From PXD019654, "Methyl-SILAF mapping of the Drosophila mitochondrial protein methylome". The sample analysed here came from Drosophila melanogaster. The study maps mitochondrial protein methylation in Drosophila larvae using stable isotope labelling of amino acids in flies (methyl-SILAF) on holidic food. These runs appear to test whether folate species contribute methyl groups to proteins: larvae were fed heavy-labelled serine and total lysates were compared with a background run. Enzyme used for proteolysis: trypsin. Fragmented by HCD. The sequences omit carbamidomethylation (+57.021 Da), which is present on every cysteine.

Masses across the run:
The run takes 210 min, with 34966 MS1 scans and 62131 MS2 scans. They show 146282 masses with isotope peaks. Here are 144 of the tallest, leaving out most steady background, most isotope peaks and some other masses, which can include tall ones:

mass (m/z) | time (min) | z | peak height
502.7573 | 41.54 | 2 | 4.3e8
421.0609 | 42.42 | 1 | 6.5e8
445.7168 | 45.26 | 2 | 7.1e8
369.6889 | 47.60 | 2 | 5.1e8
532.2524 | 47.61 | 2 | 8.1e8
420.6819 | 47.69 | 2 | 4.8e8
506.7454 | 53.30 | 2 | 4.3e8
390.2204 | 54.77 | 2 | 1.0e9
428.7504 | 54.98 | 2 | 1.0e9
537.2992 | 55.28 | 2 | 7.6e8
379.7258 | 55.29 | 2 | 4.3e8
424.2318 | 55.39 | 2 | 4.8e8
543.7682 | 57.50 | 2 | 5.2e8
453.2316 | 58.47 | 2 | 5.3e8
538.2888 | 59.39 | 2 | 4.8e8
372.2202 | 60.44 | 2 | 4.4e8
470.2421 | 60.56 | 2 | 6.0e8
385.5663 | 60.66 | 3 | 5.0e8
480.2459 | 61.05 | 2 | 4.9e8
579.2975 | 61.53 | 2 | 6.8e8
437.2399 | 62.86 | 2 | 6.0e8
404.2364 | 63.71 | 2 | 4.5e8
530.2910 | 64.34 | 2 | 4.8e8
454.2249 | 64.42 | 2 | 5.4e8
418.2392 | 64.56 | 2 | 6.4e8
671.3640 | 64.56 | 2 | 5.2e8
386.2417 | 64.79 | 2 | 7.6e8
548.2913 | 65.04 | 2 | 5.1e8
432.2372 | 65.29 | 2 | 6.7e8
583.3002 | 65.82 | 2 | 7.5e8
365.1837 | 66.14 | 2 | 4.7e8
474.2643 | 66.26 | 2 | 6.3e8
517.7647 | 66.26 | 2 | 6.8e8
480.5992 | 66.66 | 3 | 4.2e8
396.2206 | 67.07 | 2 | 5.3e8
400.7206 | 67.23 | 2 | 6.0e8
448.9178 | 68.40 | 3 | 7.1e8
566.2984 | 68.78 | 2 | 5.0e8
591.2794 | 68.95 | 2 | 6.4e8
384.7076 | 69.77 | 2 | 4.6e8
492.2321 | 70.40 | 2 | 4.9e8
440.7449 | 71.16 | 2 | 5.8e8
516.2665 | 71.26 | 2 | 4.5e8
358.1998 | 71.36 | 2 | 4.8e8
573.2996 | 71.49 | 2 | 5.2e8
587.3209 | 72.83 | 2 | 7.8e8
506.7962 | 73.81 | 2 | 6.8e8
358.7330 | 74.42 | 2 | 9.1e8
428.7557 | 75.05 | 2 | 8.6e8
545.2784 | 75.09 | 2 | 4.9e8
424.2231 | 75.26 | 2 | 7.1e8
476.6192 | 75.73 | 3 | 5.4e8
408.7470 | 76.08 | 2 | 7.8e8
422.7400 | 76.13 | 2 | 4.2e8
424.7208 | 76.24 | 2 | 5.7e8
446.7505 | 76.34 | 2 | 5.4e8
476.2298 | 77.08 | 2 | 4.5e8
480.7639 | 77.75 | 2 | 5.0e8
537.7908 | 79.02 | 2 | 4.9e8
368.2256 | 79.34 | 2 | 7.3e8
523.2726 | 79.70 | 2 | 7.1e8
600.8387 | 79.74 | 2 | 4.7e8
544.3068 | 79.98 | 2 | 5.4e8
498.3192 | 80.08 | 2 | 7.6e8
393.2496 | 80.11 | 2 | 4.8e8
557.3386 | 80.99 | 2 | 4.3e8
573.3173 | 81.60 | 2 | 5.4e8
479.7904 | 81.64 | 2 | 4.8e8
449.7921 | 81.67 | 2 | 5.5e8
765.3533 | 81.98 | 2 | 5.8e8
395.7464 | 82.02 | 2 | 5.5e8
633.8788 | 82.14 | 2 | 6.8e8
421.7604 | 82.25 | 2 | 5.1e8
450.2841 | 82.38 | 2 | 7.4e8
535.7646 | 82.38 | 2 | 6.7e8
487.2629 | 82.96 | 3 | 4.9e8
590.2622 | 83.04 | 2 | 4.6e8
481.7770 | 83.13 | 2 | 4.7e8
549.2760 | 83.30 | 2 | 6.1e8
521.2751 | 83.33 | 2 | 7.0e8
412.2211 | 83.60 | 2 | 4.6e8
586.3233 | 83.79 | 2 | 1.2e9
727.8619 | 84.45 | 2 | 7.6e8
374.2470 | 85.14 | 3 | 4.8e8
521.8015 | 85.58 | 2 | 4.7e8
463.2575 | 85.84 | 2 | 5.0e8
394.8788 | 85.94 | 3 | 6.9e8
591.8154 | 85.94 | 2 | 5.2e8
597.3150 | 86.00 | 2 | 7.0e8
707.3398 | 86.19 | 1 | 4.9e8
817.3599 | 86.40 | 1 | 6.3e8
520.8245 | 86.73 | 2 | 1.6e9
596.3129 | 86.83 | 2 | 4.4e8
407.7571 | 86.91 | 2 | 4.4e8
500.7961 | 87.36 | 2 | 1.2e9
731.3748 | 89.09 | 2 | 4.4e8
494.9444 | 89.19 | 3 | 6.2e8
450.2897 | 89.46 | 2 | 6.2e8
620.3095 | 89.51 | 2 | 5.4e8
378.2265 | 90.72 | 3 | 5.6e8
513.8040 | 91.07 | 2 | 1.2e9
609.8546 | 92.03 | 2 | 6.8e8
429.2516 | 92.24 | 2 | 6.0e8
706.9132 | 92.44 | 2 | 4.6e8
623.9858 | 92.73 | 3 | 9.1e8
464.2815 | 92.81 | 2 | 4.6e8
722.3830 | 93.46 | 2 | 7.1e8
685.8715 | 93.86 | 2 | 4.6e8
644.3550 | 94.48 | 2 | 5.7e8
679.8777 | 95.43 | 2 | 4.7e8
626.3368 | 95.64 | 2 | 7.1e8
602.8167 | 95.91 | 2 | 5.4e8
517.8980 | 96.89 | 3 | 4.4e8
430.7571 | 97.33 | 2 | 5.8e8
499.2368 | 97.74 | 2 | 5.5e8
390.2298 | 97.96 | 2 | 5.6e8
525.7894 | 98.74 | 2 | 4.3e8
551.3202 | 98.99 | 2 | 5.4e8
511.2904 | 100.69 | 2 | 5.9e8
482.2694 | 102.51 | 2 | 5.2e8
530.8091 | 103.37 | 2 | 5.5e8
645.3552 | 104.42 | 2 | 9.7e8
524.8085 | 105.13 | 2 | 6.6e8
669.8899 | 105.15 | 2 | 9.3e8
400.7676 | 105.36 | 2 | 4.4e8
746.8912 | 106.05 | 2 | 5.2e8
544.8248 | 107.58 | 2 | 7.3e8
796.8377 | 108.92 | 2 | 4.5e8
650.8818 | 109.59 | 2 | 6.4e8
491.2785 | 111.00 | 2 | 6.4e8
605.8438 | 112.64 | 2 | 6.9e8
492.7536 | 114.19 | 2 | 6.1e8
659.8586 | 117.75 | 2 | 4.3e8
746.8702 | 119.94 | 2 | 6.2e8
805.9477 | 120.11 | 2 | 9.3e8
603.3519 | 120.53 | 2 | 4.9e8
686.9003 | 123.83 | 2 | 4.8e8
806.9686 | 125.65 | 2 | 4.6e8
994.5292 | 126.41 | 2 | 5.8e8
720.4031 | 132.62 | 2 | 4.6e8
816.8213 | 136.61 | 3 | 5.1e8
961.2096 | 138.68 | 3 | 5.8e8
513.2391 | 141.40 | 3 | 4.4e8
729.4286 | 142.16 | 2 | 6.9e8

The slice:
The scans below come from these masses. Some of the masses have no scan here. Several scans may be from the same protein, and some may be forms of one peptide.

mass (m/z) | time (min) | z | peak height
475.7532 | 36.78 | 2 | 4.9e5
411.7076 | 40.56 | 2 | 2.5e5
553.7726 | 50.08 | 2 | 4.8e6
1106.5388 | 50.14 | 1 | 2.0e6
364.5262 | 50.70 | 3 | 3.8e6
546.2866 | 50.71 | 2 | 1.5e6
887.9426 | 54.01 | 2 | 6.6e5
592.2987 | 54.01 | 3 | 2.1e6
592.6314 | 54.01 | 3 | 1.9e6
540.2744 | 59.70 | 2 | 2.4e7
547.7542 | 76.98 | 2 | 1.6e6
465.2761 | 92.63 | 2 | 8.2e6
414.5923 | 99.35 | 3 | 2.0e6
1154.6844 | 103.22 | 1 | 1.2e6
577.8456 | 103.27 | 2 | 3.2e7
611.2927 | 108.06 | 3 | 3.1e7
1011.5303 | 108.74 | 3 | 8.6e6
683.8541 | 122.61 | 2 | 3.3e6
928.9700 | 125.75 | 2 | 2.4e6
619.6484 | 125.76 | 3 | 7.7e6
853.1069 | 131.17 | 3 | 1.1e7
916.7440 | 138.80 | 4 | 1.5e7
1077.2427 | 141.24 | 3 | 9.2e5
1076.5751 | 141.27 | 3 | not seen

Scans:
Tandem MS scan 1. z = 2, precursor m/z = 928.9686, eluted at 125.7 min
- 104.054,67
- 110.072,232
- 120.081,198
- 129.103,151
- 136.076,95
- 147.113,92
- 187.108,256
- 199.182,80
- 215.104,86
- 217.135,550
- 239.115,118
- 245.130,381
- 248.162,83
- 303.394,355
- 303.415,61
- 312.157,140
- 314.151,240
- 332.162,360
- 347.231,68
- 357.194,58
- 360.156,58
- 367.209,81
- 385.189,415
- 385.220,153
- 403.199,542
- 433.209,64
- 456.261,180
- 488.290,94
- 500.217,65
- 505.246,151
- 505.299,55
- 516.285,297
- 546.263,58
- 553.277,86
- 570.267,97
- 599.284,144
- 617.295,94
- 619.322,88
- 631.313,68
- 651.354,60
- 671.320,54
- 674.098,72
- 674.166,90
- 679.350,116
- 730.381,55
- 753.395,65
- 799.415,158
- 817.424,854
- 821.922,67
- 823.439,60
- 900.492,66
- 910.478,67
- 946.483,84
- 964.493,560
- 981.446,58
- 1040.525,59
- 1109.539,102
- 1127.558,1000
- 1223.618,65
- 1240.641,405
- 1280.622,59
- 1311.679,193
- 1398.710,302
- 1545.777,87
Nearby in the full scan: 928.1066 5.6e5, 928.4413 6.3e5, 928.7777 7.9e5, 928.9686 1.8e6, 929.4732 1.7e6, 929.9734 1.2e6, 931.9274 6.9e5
Peak annotations:
H immonium 110.072
F immonium 120.081
y1-H2O 129.103
Y immonium 136.076
y1 147.113
a2 187.108
b2 215.104
internal-PF-CO 217.135
internal-HT 239.115
internal-PF 245.130
y2 248.162
b3 312.157
internal-PFS-H2O 314.151
internal-PFS 332.162
y3-H2O 367.209
y3 385.220
internal-PFSA 403.199
internal-PTYA 433.209
y4 456.261
internal-PFSAI 516.285
b5 546.263
internal-PTYAH 570.267
b6-H2O 599.284
b6 617.295
y5 619.322
internal-PTYAHT 671.320
internal-PFSAIY 679.350
b7 730.381
y7-H2O 799.415
y7 817.424
y14^2 821.922
y8-H2O 946.483
y8 964.493
y9-H2O 1109.539
y9 1127.558
y10-NH3 1223.618
y10 1240.641
y11 1311.679
y12 1398.710
y13 1545.777
Possible peptides:
* DVPFSAIYFPTYAHTK, probability 99%
From: Electrogenic aspartate/glutamate antiporter Aralar, mitochondrial (Aralar, Q9VA73)

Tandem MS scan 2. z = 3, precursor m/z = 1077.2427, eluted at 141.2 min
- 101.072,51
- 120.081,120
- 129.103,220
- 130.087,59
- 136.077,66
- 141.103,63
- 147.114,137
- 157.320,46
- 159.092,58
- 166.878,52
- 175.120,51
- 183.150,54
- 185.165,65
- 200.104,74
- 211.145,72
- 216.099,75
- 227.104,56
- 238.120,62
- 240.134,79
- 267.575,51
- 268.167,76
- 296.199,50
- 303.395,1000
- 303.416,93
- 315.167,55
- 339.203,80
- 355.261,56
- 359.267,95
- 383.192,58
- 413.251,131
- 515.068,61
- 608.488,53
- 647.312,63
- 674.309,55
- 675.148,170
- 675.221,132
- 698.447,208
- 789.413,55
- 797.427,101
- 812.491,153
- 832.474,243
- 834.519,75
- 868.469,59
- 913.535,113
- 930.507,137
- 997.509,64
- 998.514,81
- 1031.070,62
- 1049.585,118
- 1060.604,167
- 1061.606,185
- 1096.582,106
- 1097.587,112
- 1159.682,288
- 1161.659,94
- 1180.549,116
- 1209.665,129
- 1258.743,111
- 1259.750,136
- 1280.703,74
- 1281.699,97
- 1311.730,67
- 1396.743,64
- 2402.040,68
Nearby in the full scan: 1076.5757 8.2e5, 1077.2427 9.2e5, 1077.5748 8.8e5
Peak annotations:
Q immonium 101.072
F immonium 120.081
y1-H2O 129.103
y1-NH3 130.087
y1 147.114
W immonium 159.092
internal-AGA 200.104
internal-GAS 216.099
internal-SQV 315.167
y3 359.267
b4 413.251
y6 698.447
b7 797.427
y7 812.491
b8 868.469
y8 913.535
b9 997.509
b9 isotope 998.514
y9 1060.604
y9 isotope 1061.606
b10 1096.582
b10 isotope 1097.587
y10 1159.682
b11 1209.665
y11 1258.743
y11 isotope 1259.750
b12 1280.703
b12 isotope 1281.699
Possible peptides:
* KGNIPTWAEVLAGGCAGASQVVFTNPLEIVK via the M+3 peak, probability 95%
From: Electrogenic aspartate/glutamate antiporter Aralar, mitochondrial (Aralar, Q9VA73)

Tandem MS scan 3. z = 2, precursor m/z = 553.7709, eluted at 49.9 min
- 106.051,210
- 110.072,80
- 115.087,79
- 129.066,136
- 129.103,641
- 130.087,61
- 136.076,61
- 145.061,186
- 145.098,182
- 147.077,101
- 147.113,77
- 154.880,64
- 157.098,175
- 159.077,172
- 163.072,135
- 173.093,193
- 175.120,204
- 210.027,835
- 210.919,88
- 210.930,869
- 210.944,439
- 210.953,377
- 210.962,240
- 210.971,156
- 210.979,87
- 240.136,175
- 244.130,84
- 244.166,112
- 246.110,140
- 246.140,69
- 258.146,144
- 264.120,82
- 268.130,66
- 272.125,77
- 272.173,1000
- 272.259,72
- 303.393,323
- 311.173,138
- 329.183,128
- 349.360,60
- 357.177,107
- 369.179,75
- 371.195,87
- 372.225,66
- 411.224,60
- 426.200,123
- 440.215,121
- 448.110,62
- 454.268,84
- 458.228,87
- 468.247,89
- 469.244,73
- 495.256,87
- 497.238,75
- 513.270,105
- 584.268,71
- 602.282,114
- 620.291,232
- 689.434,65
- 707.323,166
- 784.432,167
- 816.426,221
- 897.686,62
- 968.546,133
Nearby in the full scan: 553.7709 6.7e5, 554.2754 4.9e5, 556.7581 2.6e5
Peak annotations:
y1 106.051
a2 129.103
y2-H2O 145.061
b2 157.098
y2 163.072
b3-H2O 240.136
internal-TAA 244.130
y3-H2O 246.110
b3 258.146
y3 264.120
internal-SPS 272.125
b4-H2O 311.173
b4 329.183
internal-PSTA 357.177
internal-PSTAT 458.228
b6-H2O 469.244
y7-H2O 602.282
y7 620.291
y8 707.323
Possible peptides:
* GVTAASPSTATGS, probability 99%
From: Electrogenic aspartate/glutamate antiporter Aralar, mitochondrial (Aralar, Q9VA73)

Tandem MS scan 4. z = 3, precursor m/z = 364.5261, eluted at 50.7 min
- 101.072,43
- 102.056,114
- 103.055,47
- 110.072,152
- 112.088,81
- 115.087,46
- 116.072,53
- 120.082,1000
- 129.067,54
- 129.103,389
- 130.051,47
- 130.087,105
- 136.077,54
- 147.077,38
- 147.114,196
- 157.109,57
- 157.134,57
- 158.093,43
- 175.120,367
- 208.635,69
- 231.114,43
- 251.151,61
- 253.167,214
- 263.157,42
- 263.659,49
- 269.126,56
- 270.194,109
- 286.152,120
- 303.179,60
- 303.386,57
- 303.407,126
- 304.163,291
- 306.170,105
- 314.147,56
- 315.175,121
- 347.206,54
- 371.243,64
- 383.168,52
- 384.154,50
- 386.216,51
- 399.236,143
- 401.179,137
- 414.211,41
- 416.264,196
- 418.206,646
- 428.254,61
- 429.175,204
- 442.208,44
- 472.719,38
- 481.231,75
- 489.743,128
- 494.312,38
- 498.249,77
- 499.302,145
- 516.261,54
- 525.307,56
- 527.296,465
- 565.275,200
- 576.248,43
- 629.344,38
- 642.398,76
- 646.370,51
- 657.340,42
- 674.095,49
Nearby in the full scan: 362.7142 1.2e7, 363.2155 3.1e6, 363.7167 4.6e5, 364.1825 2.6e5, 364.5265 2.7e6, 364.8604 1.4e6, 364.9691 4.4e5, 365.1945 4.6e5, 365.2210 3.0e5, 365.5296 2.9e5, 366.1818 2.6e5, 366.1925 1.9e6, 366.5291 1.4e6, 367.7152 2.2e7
Peak annotations:
Q immonium 101.072
E immonium 102.056
R-NH3 immonium 112.088
F immonium 120.082
y1-H2O 157.109
y1-NH3 158.093
y1 175.120
b2-NH3 253.167
b2 270.194
y2-H2O 286.152
y2 304.163
a3 371.243
b3 399.236
y3-NH3 401.179
internal-REQ 414.211
y3 418.206
y7-NH3^2 481.231
y7^2 489.743
a4 499.302
b4 527.296
y4 565.275
b5-NH3 657.340
Possible peptides:
* IREQFNER, probability 99%
From: GEO09367p1 (141315_at, Q95RA0)

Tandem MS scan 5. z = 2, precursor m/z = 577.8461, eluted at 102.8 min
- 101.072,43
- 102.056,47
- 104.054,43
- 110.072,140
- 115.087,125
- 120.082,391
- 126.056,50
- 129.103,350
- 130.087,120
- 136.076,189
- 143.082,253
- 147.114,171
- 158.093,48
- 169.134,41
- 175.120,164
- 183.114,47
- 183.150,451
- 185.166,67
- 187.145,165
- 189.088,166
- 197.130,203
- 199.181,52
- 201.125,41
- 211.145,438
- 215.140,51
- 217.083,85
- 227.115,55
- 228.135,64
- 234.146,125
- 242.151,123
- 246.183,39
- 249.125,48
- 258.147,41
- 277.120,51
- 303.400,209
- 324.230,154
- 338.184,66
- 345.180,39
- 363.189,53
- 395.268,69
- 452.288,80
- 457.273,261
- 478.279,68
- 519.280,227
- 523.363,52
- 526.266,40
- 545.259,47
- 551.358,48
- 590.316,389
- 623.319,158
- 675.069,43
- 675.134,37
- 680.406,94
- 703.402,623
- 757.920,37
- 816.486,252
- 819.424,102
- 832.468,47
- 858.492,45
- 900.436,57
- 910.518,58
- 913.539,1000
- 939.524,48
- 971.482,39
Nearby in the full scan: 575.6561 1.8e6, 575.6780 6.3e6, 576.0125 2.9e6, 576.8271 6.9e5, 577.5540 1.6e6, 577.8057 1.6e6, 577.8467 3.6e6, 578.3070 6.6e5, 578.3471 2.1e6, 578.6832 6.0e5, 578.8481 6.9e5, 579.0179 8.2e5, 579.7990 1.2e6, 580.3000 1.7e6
Peak annotations:
E immonium 102.056
a2 115.087
y1-H2O 129.103
y1-NH3 130.087
b2 143.082
y1 147.114
internal-VP-CO 169.134
internal-PL-CO 183.150
internal-ES-CO 189.088
internal-VP 197.130
internal-PL 211.145
internal-ES 217.083
internal-AGV 228.135
y2 234.146
b3 242.151
internal-PLL 324.230
y3-H2O 345.180
y3 363.189
internal-PLLA 395.268
b5 452.288
y9^2 457.273
y5 519.280
internal-PLLAGV 551.358
y6 590.316
y7 703.402
y8 816.486
y9 913.539
Possible peptides:
* AAVPLLAGVESK, probability 99%
From: Electrogenic aspartate/glutamate antiporter Aralar, mitochondrial (Aralar, Q9VA73)

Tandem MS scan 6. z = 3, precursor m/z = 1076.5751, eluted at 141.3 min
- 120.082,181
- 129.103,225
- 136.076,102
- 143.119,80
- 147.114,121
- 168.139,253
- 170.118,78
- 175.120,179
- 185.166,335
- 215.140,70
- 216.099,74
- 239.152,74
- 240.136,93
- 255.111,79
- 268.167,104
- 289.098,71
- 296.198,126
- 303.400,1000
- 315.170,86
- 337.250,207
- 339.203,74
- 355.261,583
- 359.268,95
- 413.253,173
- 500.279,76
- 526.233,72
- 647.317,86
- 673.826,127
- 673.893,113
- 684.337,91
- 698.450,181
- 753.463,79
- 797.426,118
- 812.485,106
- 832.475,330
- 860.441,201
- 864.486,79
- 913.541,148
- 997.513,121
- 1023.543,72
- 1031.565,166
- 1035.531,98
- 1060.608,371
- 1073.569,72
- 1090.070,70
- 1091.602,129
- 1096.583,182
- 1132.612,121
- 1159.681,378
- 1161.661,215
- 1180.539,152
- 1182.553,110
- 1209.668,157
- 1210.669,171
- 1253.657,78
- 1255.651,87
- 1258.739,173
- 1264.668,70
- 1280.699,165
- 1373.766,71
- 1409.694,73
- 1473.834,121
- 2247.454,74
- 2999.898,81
Peak annotations:
F immonium 120.082
y1-H2O 129.103
y1 147.114
internal-GAS 216.099
internal-GCA 289.098
internal-SQV 315.170
y3 359.268
b4 413.253
internal-PTWAEV 684.337
y6 698.450
b7 797.426
y7 812.485
y8 913.541
b9 997.513
y9 1060.608
b10 1096.583
y10 1159.681
b11 1209.668
b11 isotope 1210.669
y11 1258.739
b12 1280.699
y13 1473.834
Possible peptides:
* KGNIPTWAEVLAGGCAGASQVVFTNPLEIVK via the M+1 peak, probability 99%
From: Electrogenic aspartate/glutamate antiporter Aralar, mitochondrial (Aralar, Q9VA73)

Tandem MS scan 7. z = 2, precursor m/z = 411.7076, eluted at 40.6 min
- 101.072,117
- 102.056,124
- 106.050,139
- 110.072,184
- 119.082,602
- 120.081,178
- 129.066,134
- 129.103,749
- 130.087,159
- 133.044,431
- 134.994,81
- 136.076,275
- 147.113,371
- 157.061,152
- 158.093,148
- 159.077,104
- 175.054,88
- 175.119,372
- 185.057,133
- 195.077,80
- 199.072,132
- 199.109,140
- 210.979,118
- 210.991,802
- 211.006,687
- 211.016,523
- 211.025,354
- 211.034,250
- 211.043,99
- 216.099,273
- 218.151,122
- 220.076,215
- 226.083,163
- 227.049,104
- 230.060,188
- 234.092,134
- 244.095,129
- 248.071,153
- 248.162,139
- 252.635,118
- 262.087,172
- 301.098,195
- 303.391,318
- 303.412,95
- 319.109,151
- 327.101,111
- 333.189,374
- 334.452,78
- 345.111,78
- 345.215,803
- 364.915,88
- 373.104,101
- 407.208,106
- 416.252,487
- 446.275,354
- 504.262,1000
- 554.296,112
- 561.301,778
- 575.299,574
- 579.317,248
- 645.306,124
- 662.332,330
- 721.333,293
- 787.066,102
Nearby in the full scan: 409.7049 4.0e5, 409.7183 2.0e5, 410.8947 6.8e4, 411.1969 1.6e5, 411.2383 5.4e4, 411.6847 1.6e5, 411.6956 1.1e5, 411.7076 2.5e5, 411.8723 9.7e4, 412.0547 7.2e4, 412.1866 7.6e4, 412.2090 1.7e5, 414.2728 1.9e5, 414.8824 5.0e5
Peak annotations:
E immonium 102.056
y1-H2O 129.103
y1-NH3 130.087
Y immonium 136.076
y1 147.113
a2 216.099
b2-H2O 226.083
b2 244.095
y2 248.162
y3 345.215
y4 416.252
y5-H2O 561.301
y5 579.317
Possible peptides:
* NEYAPTK, probability 90%
From: GEO09367p1 (141315_at, Q95RA0)

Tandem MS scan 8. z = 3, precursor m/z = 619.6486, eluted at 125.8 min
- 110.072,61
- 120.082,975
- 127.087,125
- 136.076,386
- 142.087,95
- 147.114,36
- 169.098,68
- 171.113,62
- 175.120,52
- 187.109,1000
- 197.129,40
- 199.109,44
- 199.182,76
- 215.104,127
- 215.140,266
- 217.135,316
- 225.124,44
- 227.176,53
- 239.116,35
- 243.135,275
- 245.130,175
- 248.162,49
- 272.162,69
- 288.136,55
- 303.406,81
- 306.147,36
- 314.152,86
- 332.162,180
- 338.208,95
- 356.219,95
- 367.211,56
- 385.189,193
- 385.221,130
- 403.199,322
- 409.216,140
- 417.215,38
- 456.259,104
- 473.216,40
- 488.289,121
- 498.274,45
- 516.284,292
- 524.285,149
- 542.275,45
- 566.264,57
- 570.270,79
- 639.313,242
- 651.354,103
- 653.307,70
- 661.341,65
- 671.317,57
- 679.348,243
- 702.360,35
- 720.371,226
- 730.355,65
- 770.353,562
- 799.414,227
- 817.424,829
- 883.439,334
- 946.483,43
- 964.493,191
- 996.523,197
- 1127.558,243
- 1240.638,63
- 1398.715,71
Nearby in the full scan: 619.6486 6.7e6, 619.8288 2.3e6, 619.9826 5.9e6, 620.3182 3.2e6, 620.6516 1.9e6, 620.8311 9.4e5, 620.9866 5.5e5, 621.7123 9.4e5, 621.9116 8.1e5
Same neutral mass as scan 1, in a different charge state and at about the same time. The peaks in common include that scan's y2, y3, y4, y7, y8, y9, y10 and y12.
Peak annotations:
H immonium 110.072
F immonium 120.082
Y immonium 136.076
y1 147.114
internal-PT-CO 171.113
a2 187.109
internal-VP 197.129
internal-PT 199.109
b2 215.104
internal-PF-CO 217.135
internal-HT 239.116
internal-PF 245.130
y2 248.162
internal-SAI 272.162
internal-FSA-H2O 288.136
internal-FSA 306.147
internal-PFS-H2O 314.152
internal-PFS 332.162
y3-H2O 367.211
y3 385.221
internal-PFSA 403.199
y7^2 409.216
y4 456.259
internal-TYAH 473.216
internal-PFSAI 516.284
internal-PTYAH 570.270
internal-PTYAHT 671.317
internal-PFSAIY 679.348
y6-H2O 702.360
y6 720.371
y7-H2O 799.414
y7 817.424
y8-H2O 946.483
y8 964.493
y9 1127.558
y10 1240.638
y12 1398.715
Possible peptides:
* DVPFSAIYFPTYAHTK, probability 99%
From: Electrogenic aspartate/glutamate antiporter Aralar, mitochondrial (Aralar, Q9VA73)
Probable co-eluting peptide: ELLLMDTTFR/2 at m/z 619.83, with y1 175.120, b2 243.135, b3 356.219, y4 524.285, y5 639.313, y6 770.353, y7 883.439, y8 996.523

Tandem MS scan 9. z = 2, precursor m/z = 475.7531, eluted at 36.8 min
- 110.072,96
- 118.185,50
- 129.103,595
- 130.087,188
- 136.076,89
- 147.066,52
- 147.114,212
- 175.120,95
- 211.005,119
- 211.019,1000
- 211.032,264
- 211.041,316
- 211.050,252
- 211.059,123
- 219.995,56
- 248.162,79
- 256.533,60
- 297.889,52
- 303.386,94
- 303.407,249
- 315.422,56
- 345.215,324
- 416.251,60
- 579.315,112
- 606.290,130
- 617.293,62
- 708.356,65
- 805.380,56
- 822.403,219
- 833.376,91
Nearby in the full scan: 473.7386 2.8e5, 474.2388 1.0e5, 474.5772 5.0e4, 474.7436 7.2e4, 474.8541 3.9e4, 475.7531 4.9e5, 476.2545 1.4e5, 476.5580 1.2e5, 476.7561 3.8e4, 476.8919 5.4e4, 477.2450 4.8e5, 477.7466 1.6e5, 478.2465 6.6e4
Against scan 7, this peptide measures about 128.09 Da heavier. The peaks in common include scan 7's y1, y2, y3, y4 and y5.
Peak annotations:
y1-H2O 129.103
y1-NH3 130.087
Y immonium 136.076
y1 147.114
y2 248.162
y3 345.215
y4 416.251
y5 579.315
b5 606.290
y6 708.356
y7-NH3 805.380
y7 822.403
Possible peptides:
* KNEYAPTK, probability 99%
From: GEO09367p1 (141315_at, Q95RA0)

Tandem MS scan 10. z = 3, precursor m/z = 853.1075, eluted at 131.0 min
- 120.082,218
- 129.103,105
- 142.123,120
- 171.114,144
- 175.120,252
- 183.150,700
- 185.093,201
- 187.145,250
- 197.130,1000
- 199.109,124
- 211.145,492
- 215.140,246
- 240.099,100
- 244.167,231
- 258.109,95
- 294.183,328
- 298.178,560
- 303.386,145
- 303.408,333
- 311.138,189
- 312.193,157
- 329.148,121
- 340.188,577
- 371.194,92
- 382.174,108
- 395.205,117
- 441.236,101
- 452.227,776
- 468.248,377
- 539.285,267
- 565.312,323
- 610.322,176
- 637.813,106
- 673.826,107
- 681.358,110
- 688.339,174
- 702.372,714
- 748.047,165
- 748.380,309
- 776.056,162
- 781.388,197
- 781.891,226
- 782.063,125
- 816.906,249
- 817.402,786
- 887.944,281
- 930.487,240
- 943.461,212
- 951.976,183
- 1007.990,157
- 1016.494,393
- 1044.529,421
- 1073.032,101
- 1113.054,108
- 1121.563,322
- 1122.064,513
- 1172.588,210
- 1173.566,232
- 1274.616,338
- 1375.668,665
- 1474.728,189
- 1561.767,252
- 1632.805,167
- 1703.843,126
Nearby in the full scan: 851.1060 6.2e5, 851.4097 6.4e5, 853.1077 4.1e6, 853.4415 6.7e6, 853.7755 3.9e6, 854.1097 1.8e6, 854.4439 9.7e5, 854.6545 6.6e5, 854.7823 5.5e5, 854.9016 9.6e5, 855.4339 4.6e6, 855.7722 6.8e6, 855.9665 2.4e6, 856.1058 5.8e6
Peak annotations: no ion series assigned
Possible peptides: unidentified

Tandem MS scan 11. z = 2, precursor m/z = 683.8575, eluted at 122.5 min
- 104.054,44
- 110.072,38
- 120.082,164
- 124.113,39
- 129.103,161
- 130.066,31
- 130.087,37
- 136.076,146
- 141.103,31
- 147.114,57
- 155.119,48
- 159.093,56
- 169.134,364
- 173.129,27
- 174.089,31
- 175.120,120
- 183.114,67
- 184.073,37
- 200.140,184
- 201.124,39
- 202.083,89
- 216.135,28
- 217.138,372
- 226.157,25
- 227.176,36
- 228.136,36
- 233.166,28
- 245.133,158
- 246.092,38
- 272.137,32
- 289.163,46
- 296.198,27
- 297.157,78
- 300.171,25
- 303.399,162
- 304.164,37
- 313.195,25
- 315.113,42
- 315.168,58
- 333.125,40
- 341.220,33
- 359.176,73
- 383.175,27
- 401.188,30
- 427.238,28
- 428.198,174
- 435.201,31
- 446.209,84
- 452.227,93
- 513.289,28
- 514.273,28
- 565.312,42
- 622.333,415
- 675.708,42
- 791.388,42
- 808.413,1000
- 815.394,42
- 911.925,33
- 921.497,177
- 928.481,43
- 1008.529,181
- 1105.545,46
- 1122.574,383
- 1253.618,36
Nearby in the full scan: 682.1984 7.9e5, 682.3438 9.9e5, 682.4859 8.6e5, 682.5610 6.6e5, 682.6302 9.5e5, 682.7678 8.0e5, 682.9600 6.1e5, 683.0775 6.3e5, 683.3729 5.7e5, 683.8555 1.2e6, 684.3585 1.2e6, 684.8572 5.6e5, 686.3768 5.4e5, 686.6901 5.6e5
Peak annotations:
M immonium 104.054
Y immonium 136.076
W immonium 159.093
internal-SI-CO 173.129
internal-NS-CO 174.089
y1 175.120
internal-SI-H2O 183.114
internal-NS-H2O 184.073
internal-SI 201.124
internal-NS 202.083
a2 217.138
b2 245.133
internal-MN 246.092
y2-NH3 272.137
y2 289.163
internal-NSI-H2O 297.157
internal-IW 300.171
internal-MNS-H2O 315.113
internal-NSI 315.168
internal-MNS 333.125
b3 359.176
b4-H2O 428.198
y3-NH3 435.201
b4 446.209
y3 452.227
y4 565.312
y5 622.333
y6-NH3 791.388
y6 808.413
y7 921.497
y8 1008.529
y9-NH3 1105.545
y9 1122.574
y10 1253.618
Possible peptides:
* LMNSIWGLYNR, probability 90%
From: GEO09367p1 (141315_at, Q95RA0)

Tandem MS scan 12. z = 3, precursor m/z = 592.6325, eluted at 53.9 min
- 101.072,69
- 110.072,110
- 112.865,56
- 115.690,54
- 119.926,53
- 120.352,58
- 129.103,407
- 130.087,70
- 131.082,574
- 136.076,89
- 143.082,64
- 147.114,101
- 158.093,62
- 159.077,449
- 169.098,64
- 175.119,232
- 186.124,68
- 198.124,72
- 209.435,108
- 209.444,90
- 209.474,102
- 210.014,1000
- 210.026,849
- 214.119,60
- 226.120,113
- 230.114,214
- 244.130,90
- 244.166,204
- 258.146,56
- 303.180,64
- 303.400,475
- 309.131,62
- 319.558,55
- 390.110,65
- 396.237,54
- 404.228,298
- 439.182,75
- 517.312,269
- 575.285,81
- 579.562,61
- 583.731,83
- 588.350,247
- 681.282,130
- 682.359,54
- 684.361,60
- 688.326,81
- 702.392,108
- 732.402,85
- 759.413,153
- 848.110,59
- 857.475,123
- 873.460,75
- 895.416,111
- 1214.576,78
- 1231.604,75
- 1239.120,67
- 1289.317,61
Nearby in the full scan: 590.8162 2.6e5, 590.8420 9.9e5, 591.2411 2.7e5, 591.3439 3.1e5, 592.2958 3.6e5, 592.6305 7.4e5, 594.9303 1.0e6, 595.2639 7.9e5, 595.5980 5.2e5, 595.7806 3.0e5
Peak annotations:
Q immonium 101.072
a2 131.082
y1-NH3 158.093
b2 159.077
y1 175.119
internal-AAA 214.119
internal-GSV-H2O 226.120
b3 230.114
internal-GSV 244.130
y2 303.180
y3 404.228
y4 517.312
y5 588.350
b8 688.326
y6 702.392
y7 759.413
y8 873.460
y12-NH3 1214.576
y12 1231.604
Possible peptides:
* SAAADKGSVDNGNALTQR via the M+1 peak, probability 99%
From: GEO09367p1 (141315_at, Q95RA0)

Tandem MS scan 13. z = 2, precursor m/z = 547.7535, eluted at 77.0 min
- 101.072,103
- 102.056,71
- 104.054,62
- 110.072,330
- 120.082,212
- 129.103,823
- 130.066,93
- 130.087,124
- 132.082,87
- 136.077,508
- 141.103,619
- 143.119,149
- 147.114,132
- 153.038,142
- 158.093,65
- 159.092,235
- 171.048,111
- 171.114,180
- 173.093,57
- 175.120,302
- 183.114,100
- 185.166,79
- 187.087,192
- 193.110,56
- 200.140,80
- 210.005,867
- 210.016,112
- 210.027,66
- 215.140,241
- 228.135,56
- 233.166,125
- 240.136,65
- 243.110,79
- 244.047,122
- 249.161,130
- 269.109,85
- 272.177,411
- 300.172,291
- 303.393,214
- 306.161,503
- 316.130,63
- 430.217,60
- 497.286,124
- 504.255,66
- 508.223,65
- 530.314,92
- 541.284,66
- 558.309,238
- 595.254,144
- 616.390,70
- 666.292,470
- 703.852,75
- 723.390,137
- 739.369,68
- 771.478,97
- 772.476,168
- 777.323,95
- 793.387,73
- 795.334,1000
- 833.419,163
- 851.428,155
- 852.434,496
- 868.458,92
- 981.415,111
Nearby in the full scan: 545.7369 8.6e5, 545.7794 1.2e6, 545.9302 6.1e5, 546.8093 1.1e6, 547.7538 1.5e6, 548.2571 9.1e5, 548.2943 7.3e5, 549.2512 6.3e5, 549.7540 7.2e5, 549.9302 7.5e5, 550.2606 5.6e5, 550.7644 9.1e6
Peak annotations:
E immonium 102.056
M immonium 104.054
y1-NH3 158.093
W immonium 159.092
y1 175.120
a2 272.177
b2 300.172
y2 306.161
y4 508.223
y5 595.254
y6 666.292
y7-H2O 777.323
y7 795.334
y8 981.415
Possible peptides:
* LWEASSDMR, probability 99%
From: Signal peptidase complex subunit 2 (Spase25, Q9VYY2)

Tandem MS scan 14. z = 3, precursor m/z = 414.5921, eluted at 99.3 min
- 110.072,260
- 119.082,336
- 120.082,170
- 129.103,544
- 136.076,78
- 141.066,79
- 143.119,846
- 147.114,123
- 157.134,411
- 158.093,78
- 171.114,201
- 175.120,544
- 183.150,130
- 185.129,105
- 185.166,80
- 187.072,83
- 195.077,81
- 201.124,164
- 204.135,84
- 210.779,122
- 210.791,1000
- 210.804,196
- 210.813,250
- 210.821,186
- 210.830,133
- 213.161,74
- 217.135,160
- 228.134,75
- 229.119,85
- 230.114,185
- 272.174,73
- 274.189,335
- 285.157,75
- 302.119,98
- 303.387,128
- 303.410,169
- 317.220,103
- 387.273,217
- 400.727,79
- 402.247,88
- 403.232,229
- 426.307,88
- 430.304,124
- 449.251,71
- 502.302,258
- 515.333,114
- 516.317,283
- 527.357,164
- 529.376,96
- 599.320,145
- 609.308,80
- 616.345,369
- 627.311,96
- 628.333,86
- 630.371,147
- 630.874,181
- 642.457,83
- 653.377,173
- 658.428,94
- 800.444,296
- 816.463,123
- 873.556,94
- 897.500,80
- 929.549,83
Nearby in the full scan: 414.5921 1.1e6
Peak annotations:
a2 157.134
y1-NH3 158.093
y1 175.120
b2 185.129
y2 274.189
y3 387.273
b4 426.307
y4 502.302
b5 527.357
y5-NH3 599.320
y5 616.345
y7 816.463
y8 929.549
Possible peptides:
* AIKLTVNDLVR, probability 99%
From: Electrogenic aspartate/glutamate antiporter Aralar, mitochondrial (Aralar, Q9VA73)

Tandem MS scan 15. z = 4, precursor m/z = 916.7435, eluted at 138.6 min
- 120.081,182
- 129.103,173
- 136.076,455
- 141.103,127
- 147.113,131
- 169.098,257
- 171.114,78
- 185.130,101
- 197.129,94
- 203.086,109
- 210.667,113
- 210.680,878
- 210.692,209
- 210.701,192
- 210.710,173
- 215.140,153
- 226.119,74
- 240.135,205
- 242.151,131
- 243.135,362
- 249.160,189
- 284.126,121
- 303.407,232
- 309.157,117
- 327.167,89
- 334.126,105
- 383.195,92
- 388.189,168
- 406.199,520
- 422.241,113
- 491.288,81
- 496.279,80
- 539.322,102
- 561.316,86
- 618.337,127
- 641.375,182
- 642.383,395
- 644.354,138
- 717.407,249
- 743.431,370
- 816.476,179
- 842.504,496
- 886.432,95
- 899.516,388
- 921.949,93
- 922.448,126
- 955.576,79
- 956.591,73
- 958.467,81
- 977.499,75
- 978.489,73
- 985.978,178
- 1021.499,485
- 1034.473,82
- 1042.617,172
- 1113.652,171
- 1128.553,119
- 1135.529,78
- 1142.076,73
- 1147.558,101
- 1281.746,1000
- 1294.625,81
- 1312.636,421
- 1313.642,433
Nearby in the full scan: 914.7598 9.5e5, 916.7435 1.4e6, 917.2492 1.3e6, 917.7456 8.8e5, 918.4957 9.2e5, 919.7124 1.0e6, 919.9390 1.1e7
Peak annotations:
y1-H2O 129.103
Y immonium 136.076
y1 147.113
b2 203.086
internal-PAA 240.135
internal-GAI 242.151
internal-PAD 284.126
internal-PAAS 327.167
b3 334.126
internal-PADV 383.195
internal-PADVI 496.279
internal-PAASLV 539.322
y13^2 641.375
y6 642.383
y7 743.431
y8 842.504
b16^2 886.432
b17^2 921.949
b17^2 isotope 922.448
y9 955.576
b19^2 985.978
b20^2 1021.499
y10 1042.617
y11 1113.652
b23^2 1142.076
y13 1281.746
Possible peptides:
* AMMADKDGYNHPLTLLAAGAIAGVPAASLVTPADVIK via the M+1 peak, probability 90%
From: Electrogenic aspartate/glutamate antiporter Aralar, mitochondrial (Aralar, Q9VA73)

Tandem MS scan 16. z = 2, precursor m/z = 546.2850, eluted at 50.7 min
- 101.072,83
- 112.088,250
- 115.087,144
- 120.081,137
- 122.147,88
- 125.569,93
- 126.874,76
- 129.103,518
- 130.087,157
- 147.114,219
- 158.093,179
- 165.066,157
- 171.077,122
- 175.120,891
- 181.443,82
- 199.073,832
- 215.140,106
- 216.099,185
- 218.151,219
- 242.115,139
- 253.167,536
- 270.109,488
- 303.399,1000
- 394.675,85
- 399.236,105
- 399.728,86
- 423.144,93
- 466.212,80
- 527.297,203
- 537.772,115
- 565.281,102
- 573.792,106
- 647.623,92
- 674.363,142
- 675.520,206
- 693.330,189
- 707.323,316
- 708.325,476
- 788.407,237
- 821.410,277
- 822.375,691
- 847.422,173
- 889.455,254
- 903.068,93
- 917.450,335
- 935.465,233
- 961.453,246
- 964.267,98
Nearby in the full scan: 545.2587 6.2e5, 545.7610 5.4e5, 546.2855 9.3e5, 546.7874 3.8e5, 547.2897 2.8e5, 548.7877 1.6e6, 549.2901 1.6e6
Same neutral mass as scan 4, in a different charge state and at about the same time. Recurring here: that scan's b3, b4 and y1.
Peak annotations:
Q immonium 101.072
R-NH3 immonium 112.088
F immonium 120.081
y1-NH3 158.093
y1 175.120
b2-NH3 253.167
b3 399.236
b4 527.297
parent-NH3^2 537.772
b5 674.363
y5 693.330
b6 788.407
y6 822.375
a7 889.455
b7 917.450
y7-NH3 961.453
Possible peptides:
* IREQFNER, probability 99%
From: GEO09367p1 (141315_at, Q95RA0)

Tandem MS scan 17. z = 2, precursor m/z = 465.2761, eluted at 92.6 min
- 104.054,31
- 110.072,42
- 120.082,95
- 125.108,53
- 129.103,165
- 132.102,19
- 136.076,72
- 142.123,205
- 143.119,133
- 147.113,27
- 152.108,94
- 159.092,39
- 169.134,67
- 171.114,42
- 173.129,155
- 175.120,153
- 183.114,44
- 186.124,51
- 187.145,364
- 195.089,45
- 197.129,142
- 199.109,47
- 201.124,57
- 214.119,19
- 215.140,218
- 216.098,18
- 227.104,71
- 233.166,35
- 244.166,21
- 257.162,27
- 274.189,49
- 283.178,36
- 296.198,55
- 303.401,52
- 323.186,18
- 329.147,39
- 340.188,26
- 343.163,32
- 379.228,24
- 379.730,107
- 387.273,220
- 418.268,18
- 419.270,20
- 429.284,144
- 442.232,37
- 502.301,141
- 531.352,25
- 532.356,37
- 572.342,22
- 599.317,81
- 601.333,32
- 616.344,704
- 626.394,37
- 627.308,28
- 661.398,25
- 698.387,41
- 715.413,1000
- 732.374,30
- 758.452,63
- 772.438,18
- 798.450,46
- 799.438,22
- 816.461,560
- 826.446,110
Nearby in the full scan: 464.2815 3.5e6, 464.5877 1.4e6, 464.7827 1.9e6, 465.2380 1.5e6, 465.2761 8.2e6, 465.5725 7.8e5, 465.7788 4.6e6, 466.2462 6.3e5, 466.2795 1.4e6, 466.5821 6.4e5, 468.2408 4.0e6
Relative to scan 14, the neutral mass is about 312.22 Da lighter. Recurring here: that scan's y1, y2, y3, y4, y5 and y7. Moved by the same mass: that scan's b5 to 215.140 (b2 here).
Peak annotations:
internal-TV-CO 173.129
y1 175.120
internal-TV-H2O 183.114
internal-VN-CO 186.124
a2 187.145
b2-H2O 197.129
internal-TV 201.124
internal-VN 214.119
b2 215.140
y2-NH3 257.162
y2 274.189
b3-H2O 296.198
internal-VND 329.147
internal-NDL 343.163
y3 387.273
internal-VNDL 442.232
y4 502.301
y5-NH3 599.317
y5 616.344
y6-NH3 698.387
y6 715.413
y7-H2O 798.450
y7-NH3 799.438
y7 816.461
Possible peptides:
* LTVNDLVR, probability 99%
From: Electrogenic aspartate/glutamate antiporter Aralar, mitochondrial (Aralar, Q9VA73)

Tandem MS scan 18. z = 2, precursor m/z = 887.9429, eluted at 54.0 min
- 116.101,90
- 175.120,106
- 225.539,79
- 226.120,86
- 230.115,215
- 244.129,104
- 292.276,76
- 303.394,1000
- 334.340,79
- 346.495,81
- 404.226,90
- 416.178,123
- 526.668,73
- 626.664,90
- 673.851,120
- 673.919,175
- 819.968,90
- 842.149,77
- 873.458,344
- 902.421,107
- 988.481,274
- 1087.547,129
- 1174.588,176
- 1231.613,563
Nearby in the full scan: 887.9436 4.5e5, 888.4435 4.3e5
Peak annotations:
y1 175.120
b3 230.115
internal-DK 244.129
y3 404.226
b5 416.178
y8 873.458
b10 902.421
y9 988.481
y10 1087.547
y11 1174.588
y12 1231.613
Possible peptides:
* SAAADKGSVDNGNALTQR, probability 99%
From: GEO09367p1 (141315_at, Q95RA0)

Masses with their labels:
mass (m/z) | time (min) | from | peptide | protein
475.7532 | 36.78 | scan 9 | KNEYAPTK | GEO09367p1 (Q95RA0)
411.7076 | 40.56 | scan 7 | NEYAPTK | GEO09367p1 (Q95RA0)
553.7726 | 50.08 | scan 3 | GVTAASPSTATGS | Aralar
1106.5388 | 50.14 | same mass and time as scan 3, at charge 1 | GVTAASPSTATGS | Aralar
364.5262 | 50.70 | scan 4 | IREQFNER | GEO09367p1 (Q95RA0)
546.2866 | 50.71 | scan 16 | IREQFNER | GEO09367p1 (Q95RA0)
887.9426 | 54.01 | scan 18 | SAAADKGSVDNGNALTQR | GEO09367p1 (Q95RA0)
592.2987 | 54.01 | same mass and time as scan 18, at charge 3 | SAAADKGSVDNGNALTQR | GEO09367p1 (Q95RA0)
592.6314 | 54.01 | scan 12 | SAAADKGSVDNGNALTQR via the M+1 peak | GEO09367p1 (Q95RA0)
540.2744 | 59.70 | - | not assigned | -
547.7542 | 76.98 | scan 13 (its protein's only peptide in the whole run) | LWEASSDMR | Spase25 (rests on one peptide)
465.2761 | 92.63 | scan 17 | LTVNDLVR | Aralar
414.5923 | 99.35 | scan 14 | AIKLTVNDLVR | Aralar
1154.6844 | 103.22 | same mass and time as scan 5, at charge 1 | AAVPLLAGVESK | Aralar
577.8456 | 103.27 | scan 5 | AAVPLLAGVESK | Aralar
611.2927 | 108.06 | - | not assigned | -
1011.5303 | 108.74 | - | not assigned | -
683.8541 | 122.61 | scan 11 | LMNSIWGLYNR | GEO09367p1 (Q95RA0)
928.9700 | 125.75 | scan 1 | DVPFSAIYFPTYAHTK | Aralar
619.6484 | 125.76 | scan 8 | DVPFSAIYFPTYAHTK | Aralar
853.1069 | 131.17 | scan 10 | not assigned | -
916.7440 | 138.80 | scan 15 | AMMADKDGYNHPLTLLAAGAIAGVPAASLVTPADVIK via the M+1 peak | Aralar
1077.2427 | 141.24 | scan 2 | KGNIPTWAEVLAGGCAGASQVVFTNPLEIVK via the M+3 peak | Aralar
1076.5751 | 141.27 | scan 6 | KGNIPTWAEVLAGGCAGASQVVFTNPLEIVK via the M+1 peak | Aralar

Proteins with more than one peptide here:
- Scans 1, 2, 3, 5, 6, 8, 14, 15 and 17: 7 peptides of Electrogenic aspartate/glutamate antiporter Aralar, mitochondrial (Aralar, Q9VA73). These scans cover residues 419-429, 436-466, 506-558, 661-672 and 683-695 of its 695 residues.
- Scans 4, 7, 9, 11, 12, 16 and 18: 5 peptides of GEO09367p1 (141315_at, Q95RA0). These scans cover residues 58-65, 74-91, 102-112 and 120-127 of its 127 residues.